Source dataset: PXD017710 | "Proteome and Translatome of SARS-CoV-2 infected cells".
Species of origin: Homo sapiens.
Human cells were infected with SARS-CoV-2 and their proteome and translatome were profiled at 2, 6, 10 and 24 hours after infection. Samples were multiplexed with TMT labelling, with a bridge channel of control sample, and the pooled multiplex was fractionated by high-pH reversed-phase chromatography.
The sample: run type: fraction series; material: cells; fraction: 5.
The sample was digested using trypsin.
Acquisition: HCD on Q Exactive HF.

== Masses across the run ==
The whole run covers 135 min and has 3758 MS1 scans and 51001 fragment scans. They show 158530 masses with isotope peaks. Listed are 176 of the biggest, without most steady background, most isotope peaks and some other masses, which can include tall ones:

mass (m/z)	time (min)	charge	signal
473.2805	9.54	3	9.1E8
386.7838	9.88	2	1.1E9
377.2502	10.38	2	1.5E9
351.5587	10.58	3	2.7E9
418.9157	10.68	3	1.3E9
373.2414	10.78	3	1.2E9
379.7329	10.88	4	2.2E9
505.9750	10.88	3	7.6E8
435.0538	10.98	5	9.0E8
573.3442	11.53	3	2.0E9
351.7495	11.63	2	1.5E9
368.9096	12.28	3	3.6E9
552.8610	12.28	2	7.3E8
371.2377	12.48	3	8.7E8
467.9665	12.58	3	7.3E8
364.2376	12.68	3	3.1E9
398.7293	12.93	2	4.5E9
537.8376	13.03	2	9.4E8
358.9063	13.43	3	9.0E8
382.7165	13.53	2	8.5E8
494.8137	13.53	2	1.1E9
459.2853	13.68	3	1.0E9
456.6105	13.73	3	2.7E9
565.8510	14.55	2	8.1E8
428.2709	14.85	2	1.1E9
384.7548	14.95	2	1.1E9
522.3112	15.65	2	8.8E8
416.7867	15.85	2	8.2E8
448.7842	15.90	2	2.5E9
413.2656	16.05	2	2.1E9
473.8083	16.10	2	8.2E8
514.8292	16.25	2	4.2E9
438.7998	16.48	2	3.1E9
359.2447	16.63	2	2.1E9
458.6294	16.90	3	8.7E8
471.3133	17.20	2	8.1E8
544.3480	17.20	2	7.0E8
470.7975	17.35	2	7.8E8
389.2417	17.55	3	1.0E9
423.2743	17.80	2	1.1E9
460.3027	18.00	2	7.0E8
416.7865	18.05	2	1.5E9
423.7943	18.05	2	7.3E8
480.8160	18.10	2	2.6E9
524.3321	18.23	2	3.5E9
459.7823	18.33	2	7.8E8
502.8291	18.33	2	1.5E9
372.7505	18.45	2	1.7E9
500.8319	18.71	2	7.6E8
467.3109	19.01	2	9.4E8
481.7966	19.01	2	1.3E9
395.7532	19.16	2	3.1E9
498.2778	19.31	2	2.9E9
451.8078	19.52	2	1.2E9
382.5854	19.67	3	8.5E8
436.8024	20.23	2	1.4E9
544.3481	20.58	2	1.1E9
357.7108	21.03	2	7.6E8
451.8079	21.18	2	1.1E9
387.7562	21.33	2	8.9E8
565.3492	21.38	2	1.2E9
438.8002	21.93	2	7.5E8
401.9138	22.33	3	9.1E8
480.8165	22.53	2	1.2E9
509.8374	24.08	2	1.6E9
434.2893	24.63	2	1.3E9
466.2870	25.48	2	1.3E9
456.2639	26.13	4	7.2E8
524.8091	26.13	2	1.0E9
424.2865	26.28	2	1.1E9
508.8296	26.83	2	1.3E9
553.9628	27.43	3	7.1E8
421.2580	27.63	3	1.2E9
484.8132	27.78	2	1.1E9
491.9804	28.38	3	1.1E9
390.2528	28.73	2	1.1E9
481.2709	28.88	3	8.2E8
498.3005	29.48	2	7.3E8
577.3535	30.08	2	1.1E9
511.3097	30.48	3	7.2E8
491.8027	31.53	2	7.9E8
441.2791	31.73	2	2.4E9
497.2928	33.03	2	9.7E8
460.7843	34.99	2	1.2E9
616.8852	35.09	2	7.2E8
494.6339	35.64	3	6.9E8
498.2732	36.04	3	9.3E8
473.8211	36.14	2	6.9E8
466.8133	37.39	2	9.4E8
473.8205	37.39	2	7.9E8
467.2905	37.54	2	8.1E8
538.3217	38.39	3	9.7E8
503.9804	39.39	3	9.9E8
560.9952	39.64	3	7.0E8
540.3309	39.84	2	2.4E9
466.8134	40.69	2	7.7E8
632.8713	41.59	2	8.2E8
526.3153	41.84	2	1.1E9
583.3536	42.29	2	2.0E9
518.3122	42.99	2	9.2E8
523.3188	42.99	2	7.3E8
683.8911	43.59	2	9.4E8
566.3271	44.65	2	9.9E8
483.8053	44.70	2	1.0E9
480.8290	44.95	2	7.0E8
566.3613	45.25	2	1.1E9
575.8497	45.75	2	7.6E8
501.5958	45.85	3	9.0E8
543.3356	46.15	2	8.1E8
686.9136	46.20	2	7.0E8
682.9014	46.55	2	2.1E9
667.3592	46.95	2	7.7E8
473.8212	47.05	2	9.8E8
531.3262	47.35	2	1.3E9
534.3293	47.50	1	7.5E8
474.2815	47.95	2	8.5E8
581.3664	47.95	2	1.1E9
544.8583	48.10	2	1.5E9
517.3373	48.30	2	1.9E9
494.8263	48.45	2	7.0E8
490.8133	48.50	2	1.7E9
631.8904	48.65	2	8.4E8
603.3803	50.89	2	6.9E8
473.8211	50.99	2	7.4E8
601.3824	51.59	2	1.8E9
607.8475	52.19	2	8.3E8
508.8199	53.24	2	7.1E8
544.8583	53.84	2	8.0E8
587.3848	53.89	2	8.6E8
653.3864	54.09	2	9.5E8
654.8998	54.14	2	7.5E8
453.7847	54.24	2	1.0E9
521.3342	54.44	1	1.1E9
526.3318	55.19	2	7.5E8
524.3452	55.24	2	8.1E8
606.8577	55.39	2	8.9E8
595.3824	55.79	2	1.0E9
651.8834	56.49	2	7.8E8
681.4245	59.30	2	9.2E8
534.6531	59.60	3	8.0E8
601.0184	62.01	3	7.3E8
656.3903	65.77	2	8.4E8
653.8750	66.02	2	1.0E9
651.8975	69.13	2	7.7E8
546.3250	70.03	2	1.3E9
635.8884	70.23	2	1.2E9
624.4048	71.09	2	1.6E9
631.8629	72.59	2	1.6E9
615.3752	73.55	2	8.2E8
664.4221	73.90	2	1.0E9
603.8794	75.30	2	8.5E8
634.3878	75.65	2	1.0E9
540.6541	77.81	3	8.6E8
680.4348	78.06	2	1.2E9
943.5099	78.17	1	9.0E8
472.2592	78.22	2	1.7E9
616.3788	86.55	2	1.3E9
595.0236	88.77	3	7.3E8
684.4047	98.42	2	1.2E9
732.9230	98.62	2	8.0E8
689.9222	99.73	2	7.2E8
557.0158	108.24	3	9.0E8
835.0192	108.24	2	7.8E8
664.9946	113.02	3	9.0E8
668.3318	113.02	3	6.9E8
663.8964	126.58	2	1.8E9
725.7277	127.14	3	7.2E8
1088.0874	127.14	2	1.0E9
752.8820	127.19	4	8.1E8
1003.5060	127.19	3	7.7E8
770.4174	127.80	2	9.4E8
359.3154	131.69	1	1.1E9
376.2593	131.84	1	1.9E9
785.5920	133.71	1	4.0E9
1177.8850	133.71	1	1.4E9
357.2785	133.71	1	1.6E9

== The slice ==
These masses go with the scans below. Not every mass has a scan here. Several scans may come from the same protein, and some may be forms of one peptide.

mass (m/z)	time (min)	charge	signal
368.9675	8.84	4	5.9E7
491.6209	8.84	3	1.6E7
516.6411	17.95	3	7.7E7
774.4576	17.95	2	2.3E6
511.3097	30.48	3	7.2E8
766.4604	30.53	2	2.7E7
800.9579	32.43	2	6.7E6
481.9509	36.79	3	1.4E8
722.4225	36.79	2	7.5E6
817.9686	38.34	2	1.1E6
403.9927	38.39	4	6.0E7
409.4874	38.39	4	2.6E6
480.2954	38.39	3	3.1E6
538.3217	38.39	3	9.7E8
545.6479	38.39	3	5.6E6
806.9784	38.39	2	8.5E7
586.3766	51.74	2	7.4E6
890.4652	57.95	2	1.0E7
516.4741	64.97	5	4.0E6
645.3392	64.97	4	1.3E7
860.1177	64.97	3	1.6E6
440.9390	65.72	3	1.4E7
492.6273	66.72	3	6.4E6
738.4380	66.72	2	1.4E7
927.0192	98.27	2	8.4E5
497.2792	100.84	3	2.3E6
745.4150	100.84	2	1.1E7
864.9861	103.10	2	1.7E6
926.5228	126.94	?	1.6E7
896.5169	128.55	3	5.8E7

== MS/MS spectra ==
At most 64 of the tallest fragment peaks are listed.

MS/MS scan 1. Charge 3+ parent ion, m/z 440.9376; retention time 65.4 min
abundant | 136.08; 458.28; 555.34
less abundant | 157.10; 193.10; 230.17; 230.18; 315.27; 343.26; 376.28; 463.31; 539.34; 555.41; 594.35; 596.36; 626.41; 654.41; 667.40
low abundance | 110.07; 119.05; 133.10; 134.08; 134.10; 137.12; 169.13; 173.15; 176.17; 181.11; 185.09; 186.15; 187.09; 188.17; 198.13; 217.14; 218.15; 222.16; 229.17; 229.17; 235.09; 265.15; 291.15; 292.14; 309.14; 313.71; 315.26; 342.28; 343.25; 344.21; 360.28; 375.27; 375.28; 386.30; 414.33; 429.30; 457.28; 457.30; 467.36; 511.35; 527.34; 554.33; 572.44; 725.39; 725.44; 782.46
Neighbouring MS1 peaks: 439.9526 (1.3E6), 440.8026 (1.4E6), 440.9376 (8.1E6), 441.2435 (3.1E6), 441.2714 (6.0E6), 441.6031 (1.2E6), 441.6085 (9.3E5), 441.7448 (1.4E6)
Fragment ions: y1 +K[TMT6plex] = 376.28, y2 +Y = 539.34, y3 +G = 596.36, y4 +A = 667.40, b1 +[TMT6plex]-L = 343.25, b2 +D = 458.28, b3 +P = 555.34, b4 +V = 654.41, b5 +A = 725.44, b6 +G = 782.46, a1 = 315.26, a3 = 527.34, a4 = 626.41, imm. Y = 136.08, intact tag = 230.17
Plausible peptides:
* [TMT6plex]-LDPVAGYK[TMT6plex] (prob. 0.99)
Protein: Alpha-2-HS-glycoprotein (AHSG, P12763, Bos taurus), a common contaminant

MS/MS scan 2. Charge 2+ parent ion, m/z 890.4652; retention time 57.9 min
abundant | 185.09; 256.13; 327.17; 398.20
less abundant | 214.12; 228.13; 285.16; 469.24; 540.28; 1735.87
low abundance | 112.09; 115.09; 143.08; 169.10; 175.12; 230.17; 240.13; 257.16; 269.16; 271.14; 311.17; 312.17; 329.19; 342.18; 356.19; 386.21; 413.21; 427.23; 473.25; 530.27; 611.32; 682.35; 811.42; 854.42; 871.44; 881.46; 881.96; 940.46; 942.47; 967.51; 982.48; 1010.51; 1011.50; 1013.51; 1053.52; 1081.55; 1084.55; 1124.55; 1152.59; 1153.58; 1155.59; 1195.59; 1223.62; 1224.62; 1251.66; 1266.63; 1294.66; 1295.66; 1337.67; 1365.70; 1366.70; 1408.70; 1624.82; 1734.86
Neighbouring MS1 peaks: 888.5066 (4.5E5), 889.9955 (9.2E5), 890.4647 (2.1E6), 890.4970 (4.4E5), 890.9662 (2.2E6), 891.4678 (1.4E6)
Fragment ions: -
Plausible peptides: no reliable match

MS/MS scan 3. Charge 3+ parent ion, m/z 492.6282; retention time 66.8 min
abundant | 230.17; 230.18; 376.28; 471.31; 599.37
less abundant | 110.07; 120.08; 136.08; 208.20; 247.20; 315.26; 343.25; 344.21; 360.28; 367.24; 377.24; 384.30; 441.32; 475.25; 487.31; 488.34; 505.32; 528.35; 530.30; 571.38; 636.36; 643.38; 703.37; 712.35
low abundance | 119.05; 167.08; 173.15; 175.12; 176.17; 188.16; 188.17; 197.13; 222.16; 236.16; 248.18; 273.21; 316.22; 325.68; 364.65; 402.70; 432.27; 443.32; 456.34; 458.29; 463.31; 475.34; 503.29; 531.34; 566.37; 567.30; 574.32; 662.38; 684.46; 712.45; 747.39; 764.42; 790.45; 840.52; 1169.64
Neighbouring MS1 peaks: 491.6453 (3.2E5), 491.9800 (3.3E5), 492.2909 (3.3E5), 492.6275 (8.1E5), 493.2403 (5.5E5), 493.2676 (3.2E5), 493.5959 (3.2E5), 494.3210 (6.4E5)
Fragment ions: y1 +K[TMT6plex] = 376.28, y2 +E = 505.32, y3 +M = 636.36, y4 +Q = 764.42, b1 +[TMT6plex]-L = 343.25, b2 +Q = 471.31, b3 +Q = 599.37, b4 +L = 712.45, b5 +Q = 840.52, y2-H2O = 487.31, y4-NH3 = 747.39, a1 = 315.26, a2 = 443.32, a3 = 571.38, a4 = 684.46, intact tag = 230.17
Plausible peptides:
* [TMT6plex]-LQQLQMEK[TMT6plex] (prob. 0.99)
Protein: Transcriptional coactivator YAP1 (YAP1, P46937)

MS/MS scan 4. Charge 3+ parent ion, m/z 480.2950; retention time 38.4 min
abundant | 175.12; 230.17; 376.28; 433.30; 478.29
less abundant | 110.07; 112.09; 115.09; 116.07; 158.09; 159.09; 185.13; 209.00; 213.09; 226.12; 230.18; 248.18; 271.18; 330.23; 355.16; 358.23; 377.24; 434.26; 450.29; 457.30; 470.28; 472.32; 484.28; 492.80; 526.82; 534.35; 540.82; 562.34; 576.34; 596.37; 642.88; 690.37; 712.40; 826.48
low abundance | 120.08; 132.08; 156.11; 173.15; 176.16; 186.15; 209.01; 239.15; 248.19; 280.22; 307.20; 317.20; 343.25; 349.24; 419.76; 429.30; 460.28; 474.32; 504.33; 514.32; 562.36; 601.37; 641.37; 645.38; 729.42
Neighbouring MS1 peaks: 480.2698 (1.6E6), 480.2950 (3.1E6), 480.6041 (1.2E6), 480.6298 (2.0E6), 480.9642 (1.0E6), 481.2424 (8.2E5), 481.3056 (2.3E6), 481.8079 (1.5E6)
Fragment ions: y1 +R = 175.12, y4 +LAL = 472.32, y5 +E = 601.37, y6 +Q = 729.42, y7 +P = 826.48, b1 +[TMT6plex]-Q = 358.23, b2 +V = 457.30, b3(2+) +R = 307.20, b5(2+) +PQ = 419.76, b6(2+) +E = 484.28, b7(2+) +L = 540.82, b8(2+) +A = 576.34, y1-NH3 = 158.09, y2-NH3 = 271.18, y6-NH3 = 712.40, b3-NH3 = 596.37, a1 = 330.23, a2 = 429.30, internal PQE = 355.16, imm. R-NH3 = 112.09, intact tag = 230.17
Plausible peptides:
* [TMT6plex]-QVRPQELALR (prob. 0.99)
Protein: a variant or close relative of Transcriptional coactivator YAP1 (YAP1, P46937)

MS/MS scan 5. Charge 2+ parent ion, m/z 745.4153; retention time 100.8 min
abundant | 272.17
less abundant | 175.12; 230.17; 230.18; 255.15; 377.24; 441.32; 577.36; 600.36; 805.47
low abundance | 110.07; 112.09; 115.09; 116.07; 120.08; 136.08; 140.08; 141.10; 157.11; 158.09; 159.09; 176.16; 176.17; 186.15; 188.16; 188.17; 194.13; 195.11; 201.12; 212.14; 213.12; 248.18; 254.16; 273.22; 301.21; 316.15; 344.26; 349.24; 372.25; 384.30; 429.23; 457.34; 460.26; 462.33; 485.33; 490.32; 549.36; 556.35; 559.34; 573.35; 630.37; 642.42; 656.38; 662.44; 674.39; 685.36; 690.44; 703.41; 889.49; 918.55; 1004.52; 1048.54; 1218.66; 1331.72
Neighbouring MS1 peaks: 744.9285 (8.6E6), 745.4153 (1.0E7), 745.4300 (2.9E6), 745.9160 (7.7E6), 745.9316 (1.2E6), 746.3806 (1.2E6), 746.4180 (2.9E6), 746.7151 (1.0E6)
Fragment ions: y1 +R = 175.12, y2 +P = 272.17, y6 = 685.36, b1 +[TMT6plex]-F = 377.24, b2 +L = 490.32, b3 +S = 577.36, b4 +L = 690.44, b5 +D = 805.47, b6 +L = 918.55, b9 +QGD = 1218.66, y1-H2O = 157.11, y1-NH3 = 158.09, y2-H2O = 254.16, y2-NH3 = 255.15, b3-H2O = 559.34, a1 = 349.24, a2 = 462.33, a3 = 549.36, a4 = 662.44, internal LS = 201.12, internal SLD = 316.15, internal LSLD = 429.23, imm. R-NH3 = 112.09, imm. F = 120.08, intact tag = 230.17
Plausible peptides:
* [TMT6plex]-FLSLDLQGDPR (prob. 0.99)
Protein: Liver carboxylesterase 1 (CES1, P23141)

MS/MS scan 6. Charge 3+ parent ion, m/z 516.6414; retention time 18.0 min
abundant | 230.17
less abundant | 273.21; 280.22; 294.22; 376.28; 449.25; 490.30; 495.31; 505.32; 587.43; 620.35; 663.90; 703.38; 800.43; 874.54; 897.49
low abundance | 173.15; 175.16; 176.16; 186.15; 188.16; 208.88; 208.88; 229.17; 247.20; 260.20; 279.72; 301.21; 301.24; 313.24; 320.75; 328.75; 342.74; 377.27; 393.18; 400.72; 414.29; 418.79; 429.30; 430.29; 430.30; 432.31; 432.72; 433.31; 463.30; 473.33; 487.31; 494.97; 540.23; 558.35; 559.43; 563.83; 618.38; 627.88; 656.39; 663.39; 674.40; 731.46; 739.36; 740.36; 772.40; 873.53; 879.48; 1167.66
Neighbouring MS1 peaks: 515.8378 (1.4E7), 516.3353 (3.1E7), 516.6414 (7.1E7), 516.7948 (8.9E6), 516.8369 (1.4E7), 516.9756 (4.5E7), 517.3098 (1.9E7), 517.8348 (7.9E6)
Fragment ions: y1 +K[TMT6plex] = 376.28, y2 +E = 505.32, y3 +D = 620.35, y5(2+) +PM[Oxidation] = 432.72, b1 +[TMT6plex]-K[TMT6plex] = 587.43, b1(2+) = 294.22, b2(2+) +P = 342.74, y2-H2O = 487.31, y4-CH4SO = 703.38, y5-CH4SO = 800.43, y5-CH4SO(2+) = 400.72, y6-CH4SO = 897.49, a1 = 559.43, precursor-CH4SO(3+) = 495.31, intact tag = 230.17
Plausible peptides:
* [TMT6plex]-K[TMT6plex]PPM[Oxidation]DEK[TMT6plex] (prob. 0.99)
Protein: Glutathione S-transferase A1 (GSTA1, P08263) (or a close relative)

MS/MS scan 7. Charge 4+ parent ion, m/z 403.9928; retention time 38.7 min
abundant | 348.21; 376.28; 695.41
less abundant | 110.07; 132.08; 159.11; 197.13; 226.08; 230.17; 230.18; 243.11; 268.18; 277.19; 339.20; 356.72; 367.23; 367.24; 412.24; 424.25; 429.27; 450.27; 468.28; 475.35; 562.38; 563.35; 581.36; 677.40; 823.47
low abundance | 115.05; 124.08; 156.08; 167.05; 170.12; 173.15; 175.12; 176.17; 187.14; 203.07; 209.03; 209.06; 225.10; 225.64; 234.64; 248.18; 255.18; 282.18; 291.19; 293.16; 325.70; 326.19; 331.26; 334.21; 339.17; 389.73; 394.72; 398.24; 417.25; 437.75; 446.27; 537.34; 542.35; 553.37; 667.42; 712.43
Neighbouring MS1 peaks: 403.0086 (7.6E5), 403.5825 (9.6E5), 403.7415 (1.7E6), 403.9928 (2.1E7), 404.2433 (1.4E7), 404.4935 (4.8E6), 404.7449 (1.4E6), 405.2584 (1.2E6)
Fragment ions: y1 +K[TMT6plex] = 376.28, y2 +V = 475.35, y3 +S = 562.38, y4 +D = 677.40, b1 +[TMT6plex]-H = 367.23, b2 +T = 468.28, b2(2+) = 234.64, b3 +L = 581.36, b3(2+) = 291.19, b4 +N = 695.41, b4(2+) = 348.21, b5 +Q = 823.47, b5(2+) = 412.24, b2-H2O = 450.27, b2-H2O(2+) = 225.64, b3-H2O = 563.35, b3-H2O(2+) = 282.18, a3 = 553.37, a4 = 667.42, internal DS = 203.07, internal NQ = 243.11, imm. H = 110.07, intact tag = 230.17
Plausible peptides:
* [TMT6plex]-HTLNQIDSVK[TMT6plex] (prob. 0.99)
Protein: Alpha-2-HS-glycoprotein (AHSG, P12763, Bos taurus), a common contaminant

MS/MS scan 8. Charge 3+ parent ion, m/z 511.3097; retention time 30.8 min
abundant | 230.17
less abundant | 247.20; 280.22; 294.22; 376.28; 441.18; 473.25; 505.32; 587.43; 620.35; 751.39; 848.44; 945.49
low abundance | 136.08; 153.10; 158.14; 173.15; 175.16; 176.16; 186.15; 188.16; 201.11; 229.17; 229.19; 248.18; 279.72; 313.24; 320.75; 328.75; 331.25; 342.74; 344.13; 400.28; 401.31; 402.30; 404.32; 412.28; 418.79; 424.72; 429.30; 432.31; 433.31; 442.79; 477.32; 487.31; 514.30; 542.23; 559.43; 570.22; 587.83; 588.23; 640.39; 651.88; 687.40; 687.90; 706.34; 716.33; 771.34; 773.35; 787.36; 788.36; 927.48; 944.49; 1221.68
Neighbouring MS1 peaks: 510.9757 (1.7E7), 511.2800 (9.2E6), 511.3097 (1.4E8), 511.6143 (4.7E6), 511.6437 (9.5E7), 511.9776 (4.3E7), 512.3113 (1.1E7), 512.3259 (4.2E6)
Against scan 6, the neutral mass is about 16.00 Da lighter. The peaks in common include that scan's b1, b1(2+), b2(2+), y1, y2 and y3. Shifted by that mass, divided by the ion's charge: scan 6's y5(2+) to 424.72.
Fragment ions: y1 +K[TMT6plex] = 376.28, y2 +E = 505.32, y3 +D = 620.35, y4 +M = 751.39, y5 +P = 848.44, y5(2+) = 424.72, y6 +P = 945.49, y6(2+) = 473.25, b1 +[TMT6plex]-K[TMT6plex] = 587.43, b1(2+) = 294.22, b2(2+) +P = 342.74, b5(2+) +PMD = 514.30, y2-H2O = 487.31, y6-H2O = 927.48, a1 = 559.43, internal PMD = 344.13, internal PPMD = 441.18, internal PPMDE = 570.22, intact tag = 230.17
Plausible peptides:
* [TMT6plex]-K[TMT6plex]PPMDEK[TMT6plex] (prob. 0.99)
Protein: Glutathione S-transferase A1 (GSTA1, P08263) (or a close relative)

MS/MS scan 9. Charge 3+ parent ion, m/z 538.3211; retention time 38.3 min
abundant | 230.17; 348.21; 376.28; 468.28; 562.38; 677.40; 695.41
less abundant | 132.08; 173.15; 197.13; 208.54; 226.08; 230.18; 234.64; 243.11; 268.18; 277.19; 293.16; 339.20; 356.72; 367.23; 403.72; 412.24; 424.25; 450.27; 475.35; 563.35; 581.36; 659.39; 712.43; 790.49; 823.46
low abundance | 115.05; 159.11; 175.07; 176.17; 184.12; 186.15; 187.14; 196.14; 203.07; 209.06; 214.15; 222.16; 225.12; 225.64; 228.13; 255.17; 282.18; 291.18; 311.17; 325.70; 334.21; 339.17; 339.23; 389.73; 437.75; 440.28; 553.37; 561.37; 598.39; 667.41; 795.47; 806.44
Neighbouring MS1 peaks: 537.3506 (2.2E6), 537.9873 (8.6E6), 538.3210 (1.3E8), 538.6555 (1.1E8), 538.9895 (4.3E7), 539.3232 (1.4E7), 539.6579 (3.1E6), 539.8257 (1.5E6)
Same neutral mass as scan 7, at another charge and at about the same time. Recurring here: scan 7's b4, b4(2+), b5, b5(2+), y1, y2, y3 and y4.
Fragment ions: y1 +K[TMT6plex] = 376.28, y2 +V = 475.35, y3 +S = 562.38, y4 +D = 677.40, y5 +I = 790.49, b1 +[TMT6plex]-H = 367.23, b1(2+) = 184.12, b2 +T = 468.28, b2(2+) = 234.64, b3 +L = 581.36, b3(2+) = 291.18, b4 +N = 695.41, b4(2+) = 348.21, b5 +Q = 823.46, b5(2+) = 412.24, y4-H2O = 659.39, b2-H2O = 450.27, b2-H2O(2+) = 225.64, b3-H2O = 563.35, b3-H2O(2+) = 282.18, b5-NH3 = 806.44, b5-NH3(2+) = 403.72, a1 = 339.23, a2 = 440.28, a3 = 553.37, a4 = 667.41, a5 = 795.47, internal DS-CO = 175.07, internal DS = 203.07, internal LN = 228.13, internal NQ = 243.11, intact tag = 230.17
Plausible peptides:
* [TMT6plex]-HTLNQIDSVK[TMT6plex] (prob. 0.99)
Protein: Alpha-2-HS-glycoprotein (AHSG, P12763, Bos taurus), a common contaminant

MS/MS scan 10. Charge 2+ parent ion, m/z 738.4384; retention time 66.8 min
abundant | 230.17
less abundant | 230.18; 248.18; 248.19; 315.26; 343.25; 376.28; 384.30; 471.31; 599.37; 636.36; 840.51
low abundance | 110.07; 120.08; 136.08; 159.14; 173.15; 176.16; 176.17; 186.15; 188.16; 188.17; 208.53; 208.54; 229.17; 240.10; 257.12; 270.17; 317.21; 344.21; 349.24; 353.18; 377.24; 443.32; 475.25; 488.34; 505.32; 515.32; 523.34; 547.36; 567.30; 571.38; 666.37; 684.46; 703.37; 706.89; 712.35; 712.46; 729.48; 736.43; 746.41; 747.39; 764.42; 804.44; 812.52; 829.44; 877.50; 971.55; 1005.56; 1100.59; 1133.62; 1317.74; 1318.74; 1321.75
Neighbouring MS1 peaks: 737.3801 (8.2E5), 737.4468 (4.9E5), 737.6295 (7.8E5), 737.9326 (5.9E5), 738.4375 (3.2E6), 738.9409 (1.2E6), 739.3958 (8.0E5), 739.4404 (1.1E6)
Same neutral mass as scan 3, at another charge and at about the same time. Recurring here: scan 3's b2, b3, b4, b5, y1, y2, y3 and y4.
Fragment ions: y1 +K[TMT6plex] = 376.28, y2 +E = 505.32, y3 +M = 636.36, y4 +Q = 764.42, y5 +L = 877.50, y6 +Q = 1005.56, y7 +Q = 1133.62, b1 +[TMT6plex]-L = 343.25, b2 +Q = 471.31, b3 +Q = 599.37, b4 +L = 712.46, b5 +Q = 840.51, b6 +M = 971.55, b7 +E = 1100.59, y4-H2O = 746.41, y4-NH3 = 747.39, a1 = 315.26, a2 = 443.32, a3 = 571.38, a4 = 684.46, a5 = 812.52, intact tag = 230.17
Plausible peptides:
* [TMT6plex]-LQQLQMEK[TMT6plex] (prob. 0.99)
Protein: Transcriptional coactivator YAP1 (YAP1, P46937)

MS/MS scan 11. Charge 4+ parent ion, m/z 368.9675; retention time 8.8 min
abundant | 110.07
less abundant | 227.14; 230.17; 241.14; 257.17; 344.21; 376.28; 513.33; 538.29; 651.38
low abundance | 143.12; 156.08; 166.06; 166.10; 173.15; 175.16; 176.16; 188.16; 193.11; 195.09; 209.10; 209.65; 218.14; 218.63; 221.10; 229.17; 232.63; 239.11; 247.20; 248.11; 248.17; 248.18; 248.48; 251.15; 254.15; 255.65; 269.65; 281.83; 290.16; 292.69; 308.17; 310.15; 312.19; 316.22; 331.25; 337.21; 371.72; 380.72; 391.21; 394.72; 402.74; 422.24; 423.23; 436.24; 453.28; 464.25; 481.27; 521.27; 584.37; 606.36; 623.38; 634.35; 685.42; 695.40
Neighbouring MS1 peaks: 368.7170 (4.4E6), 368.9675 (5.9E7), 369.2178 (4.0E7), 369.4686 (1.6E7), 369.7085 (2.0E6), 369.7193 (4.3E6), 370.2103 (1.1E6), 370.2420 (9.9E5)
Fragment ions: y1 +K[TMT6plex] = 376.28, y2 +H = 513.33, y2(2+) = 257.17, y3 +A = 584.37, y3(2+) = 292.69, y4 +T = 685.42, b1 +[TMT6plex]-N = 344.21, b2 +H = 481.27, b2(2+) = 241.14, b3 +G = 538.29, b3(2+) = 269.65, b4 +I = 651.38, b5(2+) +H = 394.72, y5-H2O(2+) = 402.74, b2-NH3 = 464.25, b2-NH3(2+) = 232.63, b3-NH3 = 521.27, b4-NH3 = 634.35, b6-H2O(2+) = 436.24, a1 = 316.22, a2 = 453.28, a4 = 623.38, internal HG = 195.09, internal AH = 209.10, internal HT-H2O = 221.10, internal HT = 239.11, internal IH = 251.15, internal HGI = 308.17, internal HTA = 310.15, internal IHTA = 423.23, imm. H = 110.07, intact tag = 230.17
Plausible peptides:
* [TMT6plex]-NHGIHTAHK[TMT6plex] (prob. 0.99)
Protein: Isoform 2 of Low molecular weight phosphotyrosine protein phosphatase (ACP1, P24666-2)

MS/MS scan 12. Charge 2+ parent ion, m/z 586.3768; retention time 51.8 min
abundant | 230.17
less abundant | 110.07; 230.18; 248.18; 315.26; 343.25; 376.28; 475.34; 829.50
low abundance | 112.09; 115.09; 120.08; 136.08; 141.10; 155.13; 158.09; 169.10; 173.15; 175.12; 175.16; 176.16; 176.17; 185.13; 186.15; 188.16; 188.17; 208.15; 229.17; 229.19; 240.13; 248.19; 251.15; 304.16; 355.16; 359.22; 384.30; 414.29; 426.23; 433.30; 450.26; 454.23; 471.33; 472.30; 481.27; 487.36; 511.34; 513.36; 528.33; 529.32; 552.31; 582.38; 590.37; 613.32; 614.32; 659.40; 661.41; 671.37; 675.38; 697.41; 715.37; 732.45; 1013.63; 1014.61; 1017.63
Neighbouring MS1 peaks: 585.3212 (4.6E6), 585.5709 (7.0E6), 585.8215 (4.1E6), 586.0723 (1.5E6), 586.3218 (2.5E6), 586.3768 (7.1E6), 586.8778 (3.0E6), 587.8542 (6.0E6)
Fragment ions: y1 +K[TMT6plex] = 376.28, y2 +V = 475.34, y3 +D = 590.37, y4 +A = 661.41, y5 +A = 732.45, y6 +P = 829.50, b1 +[TMT6plex]-L = 343.25, b3 +PA = 511.34, b4 +A = 582.38, b5 +D = 697.41, a1 = 315.26, internal PAA = 240.13, internal PAAD = 355.16, internal PAADV = 454.23, intact tag = 230.17
Plausible peptides:
* [TMT6plex]-LPAADVK[TMT6plex] (prob. 0.99)
Protein: Vacuolar protein sorting-associated protein 33A (VPS33A, Q96AX1)

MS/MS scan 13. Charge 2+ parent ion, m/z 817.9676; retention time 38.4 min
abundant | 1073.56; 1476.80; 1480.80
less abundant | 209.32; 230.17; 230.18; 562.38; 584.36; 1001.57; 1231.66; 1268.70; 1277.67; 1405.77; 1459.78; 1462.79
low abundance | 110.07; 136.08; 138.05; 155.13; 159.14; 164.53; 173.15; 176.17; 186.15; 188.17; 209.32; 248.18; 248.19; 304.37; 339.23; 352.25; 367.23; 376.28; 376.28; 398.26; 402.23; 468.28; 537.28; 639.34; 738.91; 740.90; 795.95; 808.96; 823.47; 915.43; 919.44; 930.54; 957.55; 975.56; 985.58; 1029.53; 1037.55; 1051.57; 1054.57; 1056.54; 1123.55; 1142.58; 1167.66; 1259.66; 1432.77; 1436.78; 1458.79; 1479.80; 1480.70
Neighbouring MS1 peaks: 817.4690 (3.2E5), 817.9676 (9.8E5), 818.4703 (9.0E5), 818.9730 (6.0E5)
Against scan 7, this peptide measures about 21.98 Da heavier. The peaks in common include scan 7's b1, b2, b5, y1 and y3.
Fragment ions: y1 +K[TMT6plex] = 376.28, y3 +SV = 562.38, y7 = 1054.57, y8 +L = 1167.66, y9 +T = 1268.70, b1 +[TMT6plex]-H = 367.23, b2 +T = 468.28, b5 +LNQ = 823.47, b7 +ID[Cation:Na] = 1073.56, b7(2+) = 537.28, b9 +SV = 1259.66, y7-NH3 = 1037.55, b7-NH3 = 1056.54, b8-H2O = 1142.58, a1 = 339.23, a9 = 1231.66, precursor-H2O(2+) = 808.96, imm. H = 110.07, intact tag = 230.17
Plausible peptides:
* [TMT6plex]-HTLNQIDSVK[TMT6plex] plus a sodium ion in place of a proton (+21.982 Da), site not determined (prob. 0.90)
Protein: Alpha-2-HS-glycoprotein (AHSG, P12763, Bos taurus), a common contaminant

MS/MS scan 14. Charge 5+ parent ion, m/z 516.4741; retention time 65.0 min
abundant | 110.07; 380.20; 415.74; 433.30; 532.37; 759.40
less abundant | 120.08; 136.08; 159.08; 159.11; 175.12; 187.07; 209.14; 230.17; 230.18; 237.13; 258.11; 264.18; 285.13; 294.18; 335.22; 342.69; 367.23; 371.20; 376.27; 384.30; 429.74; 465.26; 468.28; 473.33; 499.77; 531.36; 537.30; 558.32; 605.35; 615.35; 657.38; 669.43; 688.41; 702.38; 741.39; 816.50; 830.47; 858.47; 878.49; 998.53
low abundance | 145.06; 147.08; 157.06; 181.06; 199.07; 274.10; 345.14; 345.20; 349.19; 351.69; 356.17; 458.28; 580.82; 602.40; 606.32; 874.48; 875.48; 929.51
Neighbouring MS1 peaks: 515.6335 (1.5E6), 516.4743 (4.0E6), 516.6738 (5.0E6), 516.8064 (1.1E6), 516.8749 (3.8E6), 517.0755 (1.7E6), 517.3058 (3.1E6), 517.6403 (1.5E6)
Fragment ions: y1 +K[TMT6plex] = 376.27, y2 +G = 433.30, y3 +V = 532.37, y4 +H = 669.43, y4(2+) = 335.22, y5 +F = 816.50, y8(2+) +GEA = 537.30, y9(2+) +S = 580.82, b1 +[TMT6plex]-H = 367.23, b2 +T = 468.28, b3 +F = 615.35, b4 +S = 702.38, b4(2+) = 351.69, b5 +G = 759.40, b5(2+) = 380.20, b6 +V = 858.47, b6(2+) = 429.74, b7 +A = 929.51, b7(2+) = 465.26, b4-H2O(2+) = 342.69, b5-H2O = 741.39, b5-H2O(2+) = 371.20, b8-H2O = 998.53, b8-H2O(2+) = 499.77, a6 = 830.47, internal SG = 145.06, internal AS = 159.08, internal GE = 187.07, internal HV-CO = 209.14, internal HV = 237.13, internal GEA = 258.11, internal SGE = 274.10, internal FH = 285.13, internal SGEA = 345.14, internal AFH = 356.17, imm. H = 110.07, imm. F = 120.08, intact tag = 230.17
Plausible peptides:
* [TMT6plex]-HTFSGVASVESSSGEAFHVGK[TMT6plex] (prob. 0.99)
Protein: Alpha-2-HS-glycoprotein (AHSG, P12763, Bos taurus), a common contaminant

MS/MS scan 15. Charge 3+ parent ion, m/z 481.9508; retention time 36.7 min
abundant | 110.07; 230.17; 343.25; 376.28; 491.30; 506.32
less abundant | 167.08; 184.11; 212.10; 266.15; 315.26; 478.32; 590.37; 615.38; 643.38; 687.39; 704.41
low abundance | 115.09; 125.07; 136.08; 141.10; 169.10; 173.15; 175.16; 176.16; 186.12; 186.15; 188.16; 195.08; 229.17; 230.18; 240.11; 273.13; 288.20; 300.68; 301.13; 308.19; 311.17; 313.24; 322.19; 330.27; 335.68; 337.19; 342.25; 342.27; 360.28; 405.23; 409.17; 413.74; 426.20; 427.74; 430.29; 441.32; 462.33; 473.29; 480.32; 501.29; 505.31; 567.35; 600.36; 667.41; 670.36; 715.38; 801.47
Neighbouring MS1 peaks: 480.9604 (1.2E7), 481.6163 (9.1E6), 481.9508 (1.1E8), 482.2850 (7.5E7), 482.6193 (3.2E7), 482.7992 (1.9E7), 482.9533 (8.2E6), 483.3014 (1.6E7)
Fragment ions: y1 +K[TMT6plex] = 376.28, y2 +D = 491.30, y3 +V = 590.37, y4 +N = 704.41, y5 +P = 801.47, b1 +[TMT6plex]-I = 343.25, b2 +Y = 506.32, b3 +H = 643.38, b3(2+) = 322.19, b5(2+) +PN = 427.74, y2-H2O = 473.29, y4-NH3 = 687.39, a1 = 315.26, a2 = 478.32, a3 = 615.38, internal PN-CO = 184.11, internal PN = 212.10, internal YH-CO = 273.13, internal YH = 301.13, internal PNV = 311.17, internal PNVD = 426.20, imm. H = 110.07, imm. Y = 136.08, intact tag = 230.17
Plausible peptides:
* [TMT6plex]-IYHPNVDK[TMT6plex] (prob. 0.99)
Protein: Ubiquitin-conjugating enzyme E2 N (UBE2N, P61088) (or a close relative)

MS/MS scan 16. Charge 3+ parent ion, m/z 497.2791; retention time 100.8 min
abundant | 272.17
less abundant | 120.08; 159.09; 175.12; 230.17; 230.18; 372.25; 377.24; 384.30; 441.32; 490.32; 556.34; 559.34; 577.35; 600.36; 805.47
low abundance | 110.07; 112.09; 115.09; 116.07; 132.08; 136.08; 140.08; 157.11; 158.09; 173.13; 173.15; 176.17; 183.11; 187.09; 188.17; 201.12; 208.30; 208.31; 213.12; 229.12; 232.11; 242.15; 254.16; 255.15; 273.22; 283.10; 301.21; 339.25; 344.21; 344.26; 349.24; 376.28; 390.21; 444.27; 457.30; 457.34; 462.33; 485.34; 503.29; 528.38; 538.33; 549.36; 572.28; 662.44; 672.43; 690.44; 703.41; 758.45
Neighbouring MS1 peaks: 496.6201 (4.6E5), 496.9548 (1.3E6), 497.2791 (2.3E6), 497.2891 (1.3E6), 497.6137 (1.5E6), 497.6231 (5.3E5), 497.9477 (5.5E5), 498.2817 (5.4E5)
Same neutral mass as scan 5, at another charge and at about the same time. Recurring here: that scan's b1, b2, b3, b4, b5, y1 and y2.
Fragment ions: y1 +R = 175.12, y2 +P = 272.17, y5 +QGD = 572.28, b1 +[TMT6plex]-F = 377.24, b2 +L = 490.32, b3 +S = 577.35, b4 +L = 690.44, b5 +D = 805.47, y1-H2O = 157.11, y1-NH3 = 158.09, y2-H2O = 254.16, y2-NH3 = 255.15, b3-H2O = 559.34, b4-H2O = 672.43, a1 = 349.24, a2 = 462.33, a3 = 549.36, a4 = 662.44, internal LS-CO = 173.13, internal LS-H2O = 183.11, internal LS = 201.12, internal LD = 229.12, internal LQ = 242.15, imm. R-NH3 = 112.09, imm. F = 120.08, intact tag = 230.17
Plausible peptides:
* [TMT6plex]-FLSLDLQGDPR (prob. 0.99)
Protein: Liver carboxylesterase 1 (CES1, P23141)

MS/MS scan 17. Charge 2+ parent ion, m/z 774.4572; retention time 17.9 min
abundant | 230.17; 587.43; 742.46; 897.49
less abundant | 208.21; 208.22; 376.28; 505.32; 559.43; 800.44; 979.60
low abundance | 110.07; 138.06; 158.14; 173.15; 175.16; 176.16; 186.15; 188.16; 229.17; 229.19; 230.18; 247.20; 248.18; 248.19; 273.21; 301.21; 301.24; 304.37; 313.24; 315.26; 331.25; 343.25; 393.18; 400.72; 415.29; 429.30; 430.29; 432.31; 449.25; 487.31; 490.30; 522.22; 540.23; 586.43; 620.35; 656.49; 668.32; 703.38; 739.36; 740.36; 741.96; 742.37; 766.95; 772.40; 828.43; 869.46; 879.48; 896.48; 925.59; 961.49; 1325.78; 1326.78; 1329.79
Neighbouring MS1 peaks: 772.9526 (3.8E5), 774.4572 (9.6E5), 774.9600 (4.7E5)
The same neutral mass as scan 6, at another charge and at about the same time. Recurring here: scan 6's b1, y1, y2 and y3.
Fragment ions: y1 +K[TMT6plex] = 376.28, y2 +E = 505.32, y3 +D = 620.35, y6 +PPM[Oxidation] = 961.49, b1 +[TMT6plex]-K[TMT6plex] = 587.43, y2-H2O = 487.31, y4-CH4SO = 703.38, y5-CH4SO = 800.44, y6-CH4SO = 897.49, b5-CH4SO = 979.60, a1 = 559.43, a2 = 656.49, precursor-CH4SO(2+) = 742.46, intact tag = 230.17
Plausible peptides:
* [TMT6plex]-K[TMT6plex]PPM[Oxidation]DEK[TMT6plex] (prob. 0.95)
Protein: Glutathione S-transferase A1 (GSTA1, P08263) (or a close relative)

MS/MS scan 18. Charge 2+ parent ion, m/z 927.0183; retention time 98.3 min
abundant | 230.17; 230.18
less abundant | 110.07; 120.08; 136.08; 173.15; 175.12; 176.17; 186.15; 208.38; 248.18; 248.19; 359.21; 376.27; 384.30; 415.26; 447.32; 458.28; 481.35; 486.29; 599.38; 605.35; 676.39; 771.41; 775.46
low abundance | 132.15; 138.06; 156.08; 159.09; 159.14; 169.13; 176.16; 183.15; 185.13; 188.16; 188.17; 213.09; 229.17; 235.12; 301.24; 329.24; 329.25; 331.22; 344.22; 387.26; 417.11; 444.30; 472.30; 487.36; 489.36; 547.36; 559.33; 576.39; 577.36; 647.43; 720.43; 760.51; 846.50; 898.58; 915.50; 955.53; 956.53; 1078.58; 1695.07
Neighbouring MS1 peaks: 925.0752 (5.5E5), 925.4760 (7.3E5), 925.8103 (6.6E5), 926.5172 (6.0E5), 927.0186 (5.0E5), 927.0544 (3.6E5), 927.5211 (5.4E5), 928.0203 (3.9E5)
Fragment ions: y1 +K[TMT6plex] = 376.27, y2 +A = 447.32, y4 +C[Carbamidomethyl]I = 720.43, y8 = 1078.58, b1 +[TMT6plex]-V = 329.24, b2 +E = 458.28, b3 +F = 605.35, b4 +A = 676.39, b5 +V = 775.46, b6 +A = 846.50, a1 = 301.24, a3 = 577.36, imm. F = 120.08, intact tag = 230.17
Plausible peptides:
* [TMT6plex]-VEFAVAATDC[Carbamidomethyl]IAK[TMT6plex] (prob. 0.99)
Protein: Alpha-2-HS-glycoprotein (AHSG, P12763, Bos taurus), a common contaminant

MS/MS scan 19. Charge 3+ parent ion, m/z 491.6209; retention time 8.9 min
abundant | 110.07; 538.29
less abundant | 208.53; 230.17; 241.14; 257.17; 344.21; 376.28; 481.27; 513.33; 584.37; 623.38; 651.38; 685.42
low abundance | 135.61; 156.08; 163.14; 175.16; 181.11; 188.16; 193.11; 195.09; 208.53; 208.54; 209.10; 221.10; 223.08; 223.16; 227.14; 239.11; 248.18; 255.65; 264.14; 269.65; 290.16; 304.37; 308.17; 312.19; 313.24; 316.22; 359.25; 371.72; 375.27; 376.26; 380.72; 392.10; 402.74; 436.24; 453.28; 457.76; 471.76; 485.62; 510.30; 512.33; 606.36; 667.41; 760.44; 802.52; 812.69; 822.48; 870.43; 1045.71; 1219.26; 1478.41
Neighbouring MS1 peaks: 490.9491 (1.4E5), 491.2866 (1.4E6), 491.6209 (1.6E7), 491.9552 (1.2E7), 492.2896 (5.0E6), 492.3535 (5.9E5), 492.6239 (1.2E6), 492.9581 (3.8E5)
Same neutral mass as scan 11, at another charge and at about the same time. Recurring here: that scan's b3, b3(2+), b4, y1, y2, y2(2+), y3 and y4.
Fragment ions: y1 +K[TMT6plex] = 376.28, y2 +H = 513.33, y2(2+) = 257.17, y3 +A = 584.37, y4 +T = 685.42, y5 +H = 822.48, b1 +[TMT6plex]-N = 344.21, b2 +H = 481.27, b2(2+) = 241.14, b3 +G = 538.29, b3(2+) = 269.65, b4 +I = 651.38, y1-NH3 = 359.25, y4-H2O = 667.41, y5-H2O(2+) = 402.74, b6-H2O(2+) = 436.24, b7-H2O(2+) = 471.76, a1 = 316.22, a2 = 453.28, a3 = 510.30, a4 = 623.38, precursor-H2O(3+) = 485.62, internal AH-CO = 181.11, internal HG = 195.09, internal AH = 209.10, internal HT-H2O = 221.10, internal HT = 239.11, internal HGI = 308.17, imm. H = 110.07, intact tag = 230.17
Plausible peptides:
* [TMT6plex]-NHGIHTAHK[TMT6plex] (prob. 0.99)
Protein: Isoform 2 of Low molecular weight phosphotyrosine protein phosphatase (ACP1, P24666-2)

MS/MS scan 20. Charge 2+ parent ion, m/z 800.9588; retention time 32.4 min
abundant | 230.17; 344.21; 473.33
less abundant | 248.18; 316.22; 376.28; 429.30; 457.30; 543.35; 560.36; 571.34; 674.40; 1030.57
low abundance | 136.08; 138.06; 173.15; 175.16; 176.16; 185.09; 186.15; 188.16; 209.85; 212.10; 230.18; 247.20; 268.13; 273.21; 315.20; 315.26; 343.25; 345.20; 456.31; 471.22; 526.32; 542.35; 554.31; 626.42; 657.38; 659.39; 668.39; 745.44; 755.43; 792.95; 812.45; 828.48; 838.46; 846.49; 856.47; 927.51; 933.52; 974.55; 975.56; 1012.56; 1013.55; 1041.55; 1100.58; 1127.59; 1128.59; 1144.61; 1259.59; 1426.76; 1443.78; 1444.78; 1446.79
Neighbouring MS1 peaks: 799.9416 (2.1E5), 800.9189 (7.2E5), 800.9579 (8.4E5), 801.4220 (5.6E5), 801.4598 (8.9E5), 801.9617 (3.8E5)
Fragment ions: y1 +K[TMT6plex] = 376.28, y2 +P = 473.33, y3 +S = 560.36, y4 +N = 674.40, y5 +A = 745.44, y6 +T = 846.49, y7 +S = 933.52, y8 +P = 1030.57, y9 +N = 1144.61, b1 +[TMT6plex]-N = 344.21, b2 +I = 457.30, b3 +N = 571.34, b4 +P = 668.39, b5 +S = 755.43, b6 +T = 856.47, b7 +A = 927.51, b8 +N = 1041.55, b9 +S = 1128.59, y3-H2O = 542.35, y4-NH3 = 657.38, y6-H2O = 828.48, y8-H2O = 1012.56, y8-NH3 = 1013.55, y9-NH3 = 1127.59, b3-NH3 = 554.31, b6-H2O = 838.46, a1 = 316.22, a2 = 429.30, a3 = 543.35, a9 = 1100.58, internal PS = 185.09, internal NP = 212.10, internal PSTAN = 471.22, intact tag = 230.17
Plausible peptides:
* [TMT6plex]-NINPSTANSPK[TMT6plex] (prob. 0.99)
Protein: Transcriptional coactivator YAP1 (YAP1, P46937)

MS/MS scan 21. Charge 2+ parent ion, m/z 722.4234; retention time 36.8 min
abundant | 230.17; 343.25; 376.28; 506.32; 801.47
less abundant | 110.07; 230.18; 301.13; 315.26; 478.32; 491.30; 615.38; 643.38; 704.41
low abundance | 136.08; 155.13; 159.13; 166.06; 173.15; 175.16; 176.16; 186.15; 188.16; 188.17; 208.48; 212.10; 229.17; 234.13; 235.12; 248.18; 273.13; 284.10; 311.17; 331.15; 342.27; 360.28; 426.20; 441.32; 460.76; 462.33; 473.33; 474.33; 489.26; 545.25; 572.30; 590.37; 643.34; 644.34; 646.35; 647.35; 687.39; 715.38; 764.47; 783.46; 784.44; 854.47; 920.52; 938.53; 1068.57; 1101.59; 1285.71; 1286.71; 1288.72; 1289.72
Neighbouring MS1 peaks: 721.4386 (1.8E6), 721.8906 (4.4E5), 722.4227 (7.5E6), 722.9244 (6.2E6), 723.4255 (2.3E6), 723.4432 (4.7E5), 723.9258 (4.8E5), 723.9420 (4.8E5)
The same neutral mass as scan 15, in a different charge state and at about the same time. Recurring here: scan 15's b1, b2, b3, y1, y2, y3, y4 and y5.
Fragment ions: y1 +K[TMT6plex] = 376.28, y2 +D = 491.30, y3 +V = 590.37, y4 +N = 704.41, y5 +P = 801.47, y6 +H = 938.53, y7 +Y = 1101.59, b1 +[TMT6plex]-I = 343.25, b2 +Y = 506.32, b3 +H = 643.38, b5 +PN = 854.47, b7 +VD = 1068.57, y4-NH3 = 687.39, y5-H2O = 783.46, y5-NH3 = 784.44, y6-H2O = 920.52, y6-H2O(2+) = 460.76, a1 = 315.26, a2 = 478.32, a3 = 615.38, internal PN = 212.10, internal HP = 235.12, internal YH-CO = 273.13, internal YH = 301.13, internal PNV = 311.17, internal PNVD = 426.20, imm. H = 110.07, imm. Y = 136.08, intact tag = 230.17
Plausible peptides:
* [TMT6plex]-IYHPNVDK[TMT6plex] (prob. 0.99)
Protein: Ubiquitin-conjugating enzyme E2 N (UBE2N, P61088) (or a close relative)

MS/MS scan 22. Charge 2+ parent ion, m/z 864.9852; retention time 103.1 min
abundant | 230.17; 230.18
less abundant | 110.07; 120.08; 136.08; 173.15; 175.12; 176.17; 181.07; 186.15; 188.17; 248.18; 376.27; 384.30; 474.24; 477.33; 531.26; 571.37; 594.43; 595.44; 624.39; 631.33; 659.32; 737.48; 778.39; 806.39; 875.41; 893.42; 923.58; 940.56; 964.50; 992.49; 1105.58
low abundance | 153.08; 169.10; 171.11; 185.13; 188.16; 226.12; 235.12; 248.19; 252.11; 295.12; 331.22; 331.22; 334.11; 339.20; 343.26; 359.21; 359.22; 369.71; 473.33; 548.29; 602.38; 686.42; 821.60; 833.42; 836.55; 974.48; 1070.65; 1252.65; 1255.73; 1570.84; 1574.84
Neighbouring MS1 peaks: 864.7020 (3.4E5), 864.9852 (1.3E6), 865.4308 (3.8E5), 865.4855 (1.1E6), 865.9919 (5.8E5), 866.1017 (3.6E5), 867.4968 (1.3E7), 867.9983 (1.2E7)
Fragment ions: y1 +K[TMT6plex] = 376.27, y2 +T = 477.33, y3 +F = 624.39, y4 +L = 737.48, y5 +V = 836.55, y6 +S = 923.58, y7 +F = 1070.65, y9 +GQ = 1255.73, b1 +[TMT6plex]-Q[Deamidated] = 359.21, b2 +D = 474.24, b3 +G = 531.26, b4 +Q = 659.32, b5 +F = 806.39, b6 +S = 893.42, b7 +V = 992.49, b8 +L = 1105.58, b9 +F = 1252.65, b6-H2O = 875.41, b7-H2O = 974.48, a1 = 331.22, a4 = 631.33, a5 = 778.39, a7 = 964.50, imm. F = 120.08, intact tag = 230.17
Plausible peptides:
* [TMT6plex]-Q[Deamidated]DGQFSVLFTK[TMT6plex] (prob. 0.99)
Protein: Alpha-2-HS-glycoprotein (AHSG, P12763, Bos taurus), a common contaminant

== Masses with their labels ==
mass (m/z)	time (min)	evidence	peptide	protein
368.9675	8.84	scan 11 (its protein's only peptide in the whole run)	[TMT6plex]-NHGIHTAHK[TMT6plex]	ACP1 (rests on one peptide)
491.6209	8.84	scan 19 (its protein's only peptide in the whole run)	[TMT6plex]-NHGIHTAHK[TMT6plex]	ACP1 (rests on one peptide)
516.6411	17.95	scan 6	[TMT6plex]-K[TMT6plex]PPM[Oxidation]DEK[TMT6plex]	GSTA1 (or a close relative)
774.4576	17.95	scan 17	[TMT6plex]-K[TMT6plex]PPM[Oxidation]DEK[TMT6plex]	GSTA1 (or a close relative)
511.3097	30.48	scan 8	[TMT6plex]-K[TMT6plex]PPMDEK[TMT6plex]	GSTA1 (or a close relative)
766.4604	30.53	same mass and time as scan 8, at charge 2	[TMT6plex]-K[TMT6plex]PPMDEK[TMT6plex]	GSTA1 (or a close relative)
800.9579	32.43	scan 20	[TMT6plex]-NINPSTANSPK[TMT6plex]	YAP1
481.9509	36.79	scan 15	[TMT6plex]-IYHPNVDK[TMT6plex]	UBE2N (or a close relative)
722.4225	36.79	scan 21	[TMT6plex]-IYHPNVDK[TMT6plex]	UBE2N (or a close relative)
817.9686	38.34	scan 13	[TMT6plex]-HTLNQIDSVK[TMT6plex] and a sodium ion in place of a proton (+21.982 Da), position not fixed by the fragments	AHSG of Bos taurus, a contaminant
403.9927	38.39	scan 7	[TMT6plex]-HTLNQIDSVK[TMT6plex]	AHSG of Bos taurus, a contaminant
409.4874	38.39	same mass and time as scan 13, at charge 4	[TMT6plex]-HTLNQIDSVK[TMT6plex] and a sodium ion in place of a proton (+21.982 Da), position not fixed by the fragments	AHSG of Bos taurus, a contaminant
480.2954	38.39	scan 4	[TMT6plex]-QVRPQELALR	a variant or close relative of YAP1
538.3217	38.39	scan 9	[TMT6plex]-HTLNQIDSVK[TMT6plex]	AHSG of Bos taurus, a contaminant
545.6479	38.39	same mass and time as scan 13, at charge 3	[TMT6plex]-HTLNQIDSVK[TMT6plex] plus a sodium ion in place of a proton (+21.982 Da), site not determined	AHSG of Bos taurus, a contaminant
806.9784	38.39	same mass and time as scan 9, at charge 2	[TMT6plex]-HTLNQIDSVK[TMT6plex]	AHSG of Bos taurus, a contaminant
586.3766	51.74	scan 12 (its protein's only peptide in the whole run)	[TMT6plex]-LPAADVK[TMT6plex]	VPS33A (rests on one peptide)
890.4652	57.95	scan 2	not assigned	-
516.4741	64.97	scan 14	[TMT6plex]-HTFSGVASVESSSGEAFHVGK[TMT6plex]	AHSG of Bos taurus, a contaminant
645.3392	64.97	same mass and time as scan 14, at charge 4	[TMT6plex]-HTFSGVASVESSSGEAFHVGK[TMT6plex]	AHSG of Bos taurus, a contaminant
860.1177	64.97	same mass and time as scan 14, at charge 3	[TMT6plex]-HTFSGVASVESSSGEAFHVGK[TMT6plex]	AHSG of Bos taurus, a contaminant
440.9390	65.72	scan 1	[TMT6plex]-LDPVAGYK[TMT6plex]	AHSG of Bos taurus, a contaminant
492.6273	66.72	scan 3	[TMT6plex]-LQQLQMEK[TMT6plex]	YAP1
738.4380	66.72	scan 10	[TMT6plex]-LQQLQMEK[TMT6plex]	YAP1
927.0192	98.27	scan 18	[TMT6plex]-VEFAVAATDC[Carbamidomethyl]IAK[TMT6plex]	AHSG of Bos taurus, a contaminant
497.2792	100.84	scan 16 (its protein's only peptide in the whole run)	[TMT6plex]-FLSLDLQGDPR	CES1 (rests on one peptide)
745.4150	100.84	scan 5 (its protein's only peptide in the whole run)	[TMT6plex]-FLSLDLQGDPR	CES1 (rests on one peptide)
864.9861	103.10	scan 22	[TMT6plex]-Q[Deamidated]DGQFSVLFTK[TMT6plex]	AHSG of Bos taurus, a contaminant
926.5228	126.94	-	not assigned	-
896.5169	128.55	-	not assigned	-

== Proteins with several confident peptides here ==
- Scans 1, 7, 9, 13, 14, 18 and 22: 5 peptides of Alpha-2-HS-glycoprotein (AHSG, P12763, Bos taurus), a common contaminant. These scans cover residues 21-28, 58-67, 121-131, 199-211 and 313-333 of its 359 residues.
- Scans 3, 4, 10 and 20: 3 peptides of Transcriptional coactivator YAP1 (YAP1, P46937) or of its close relatives.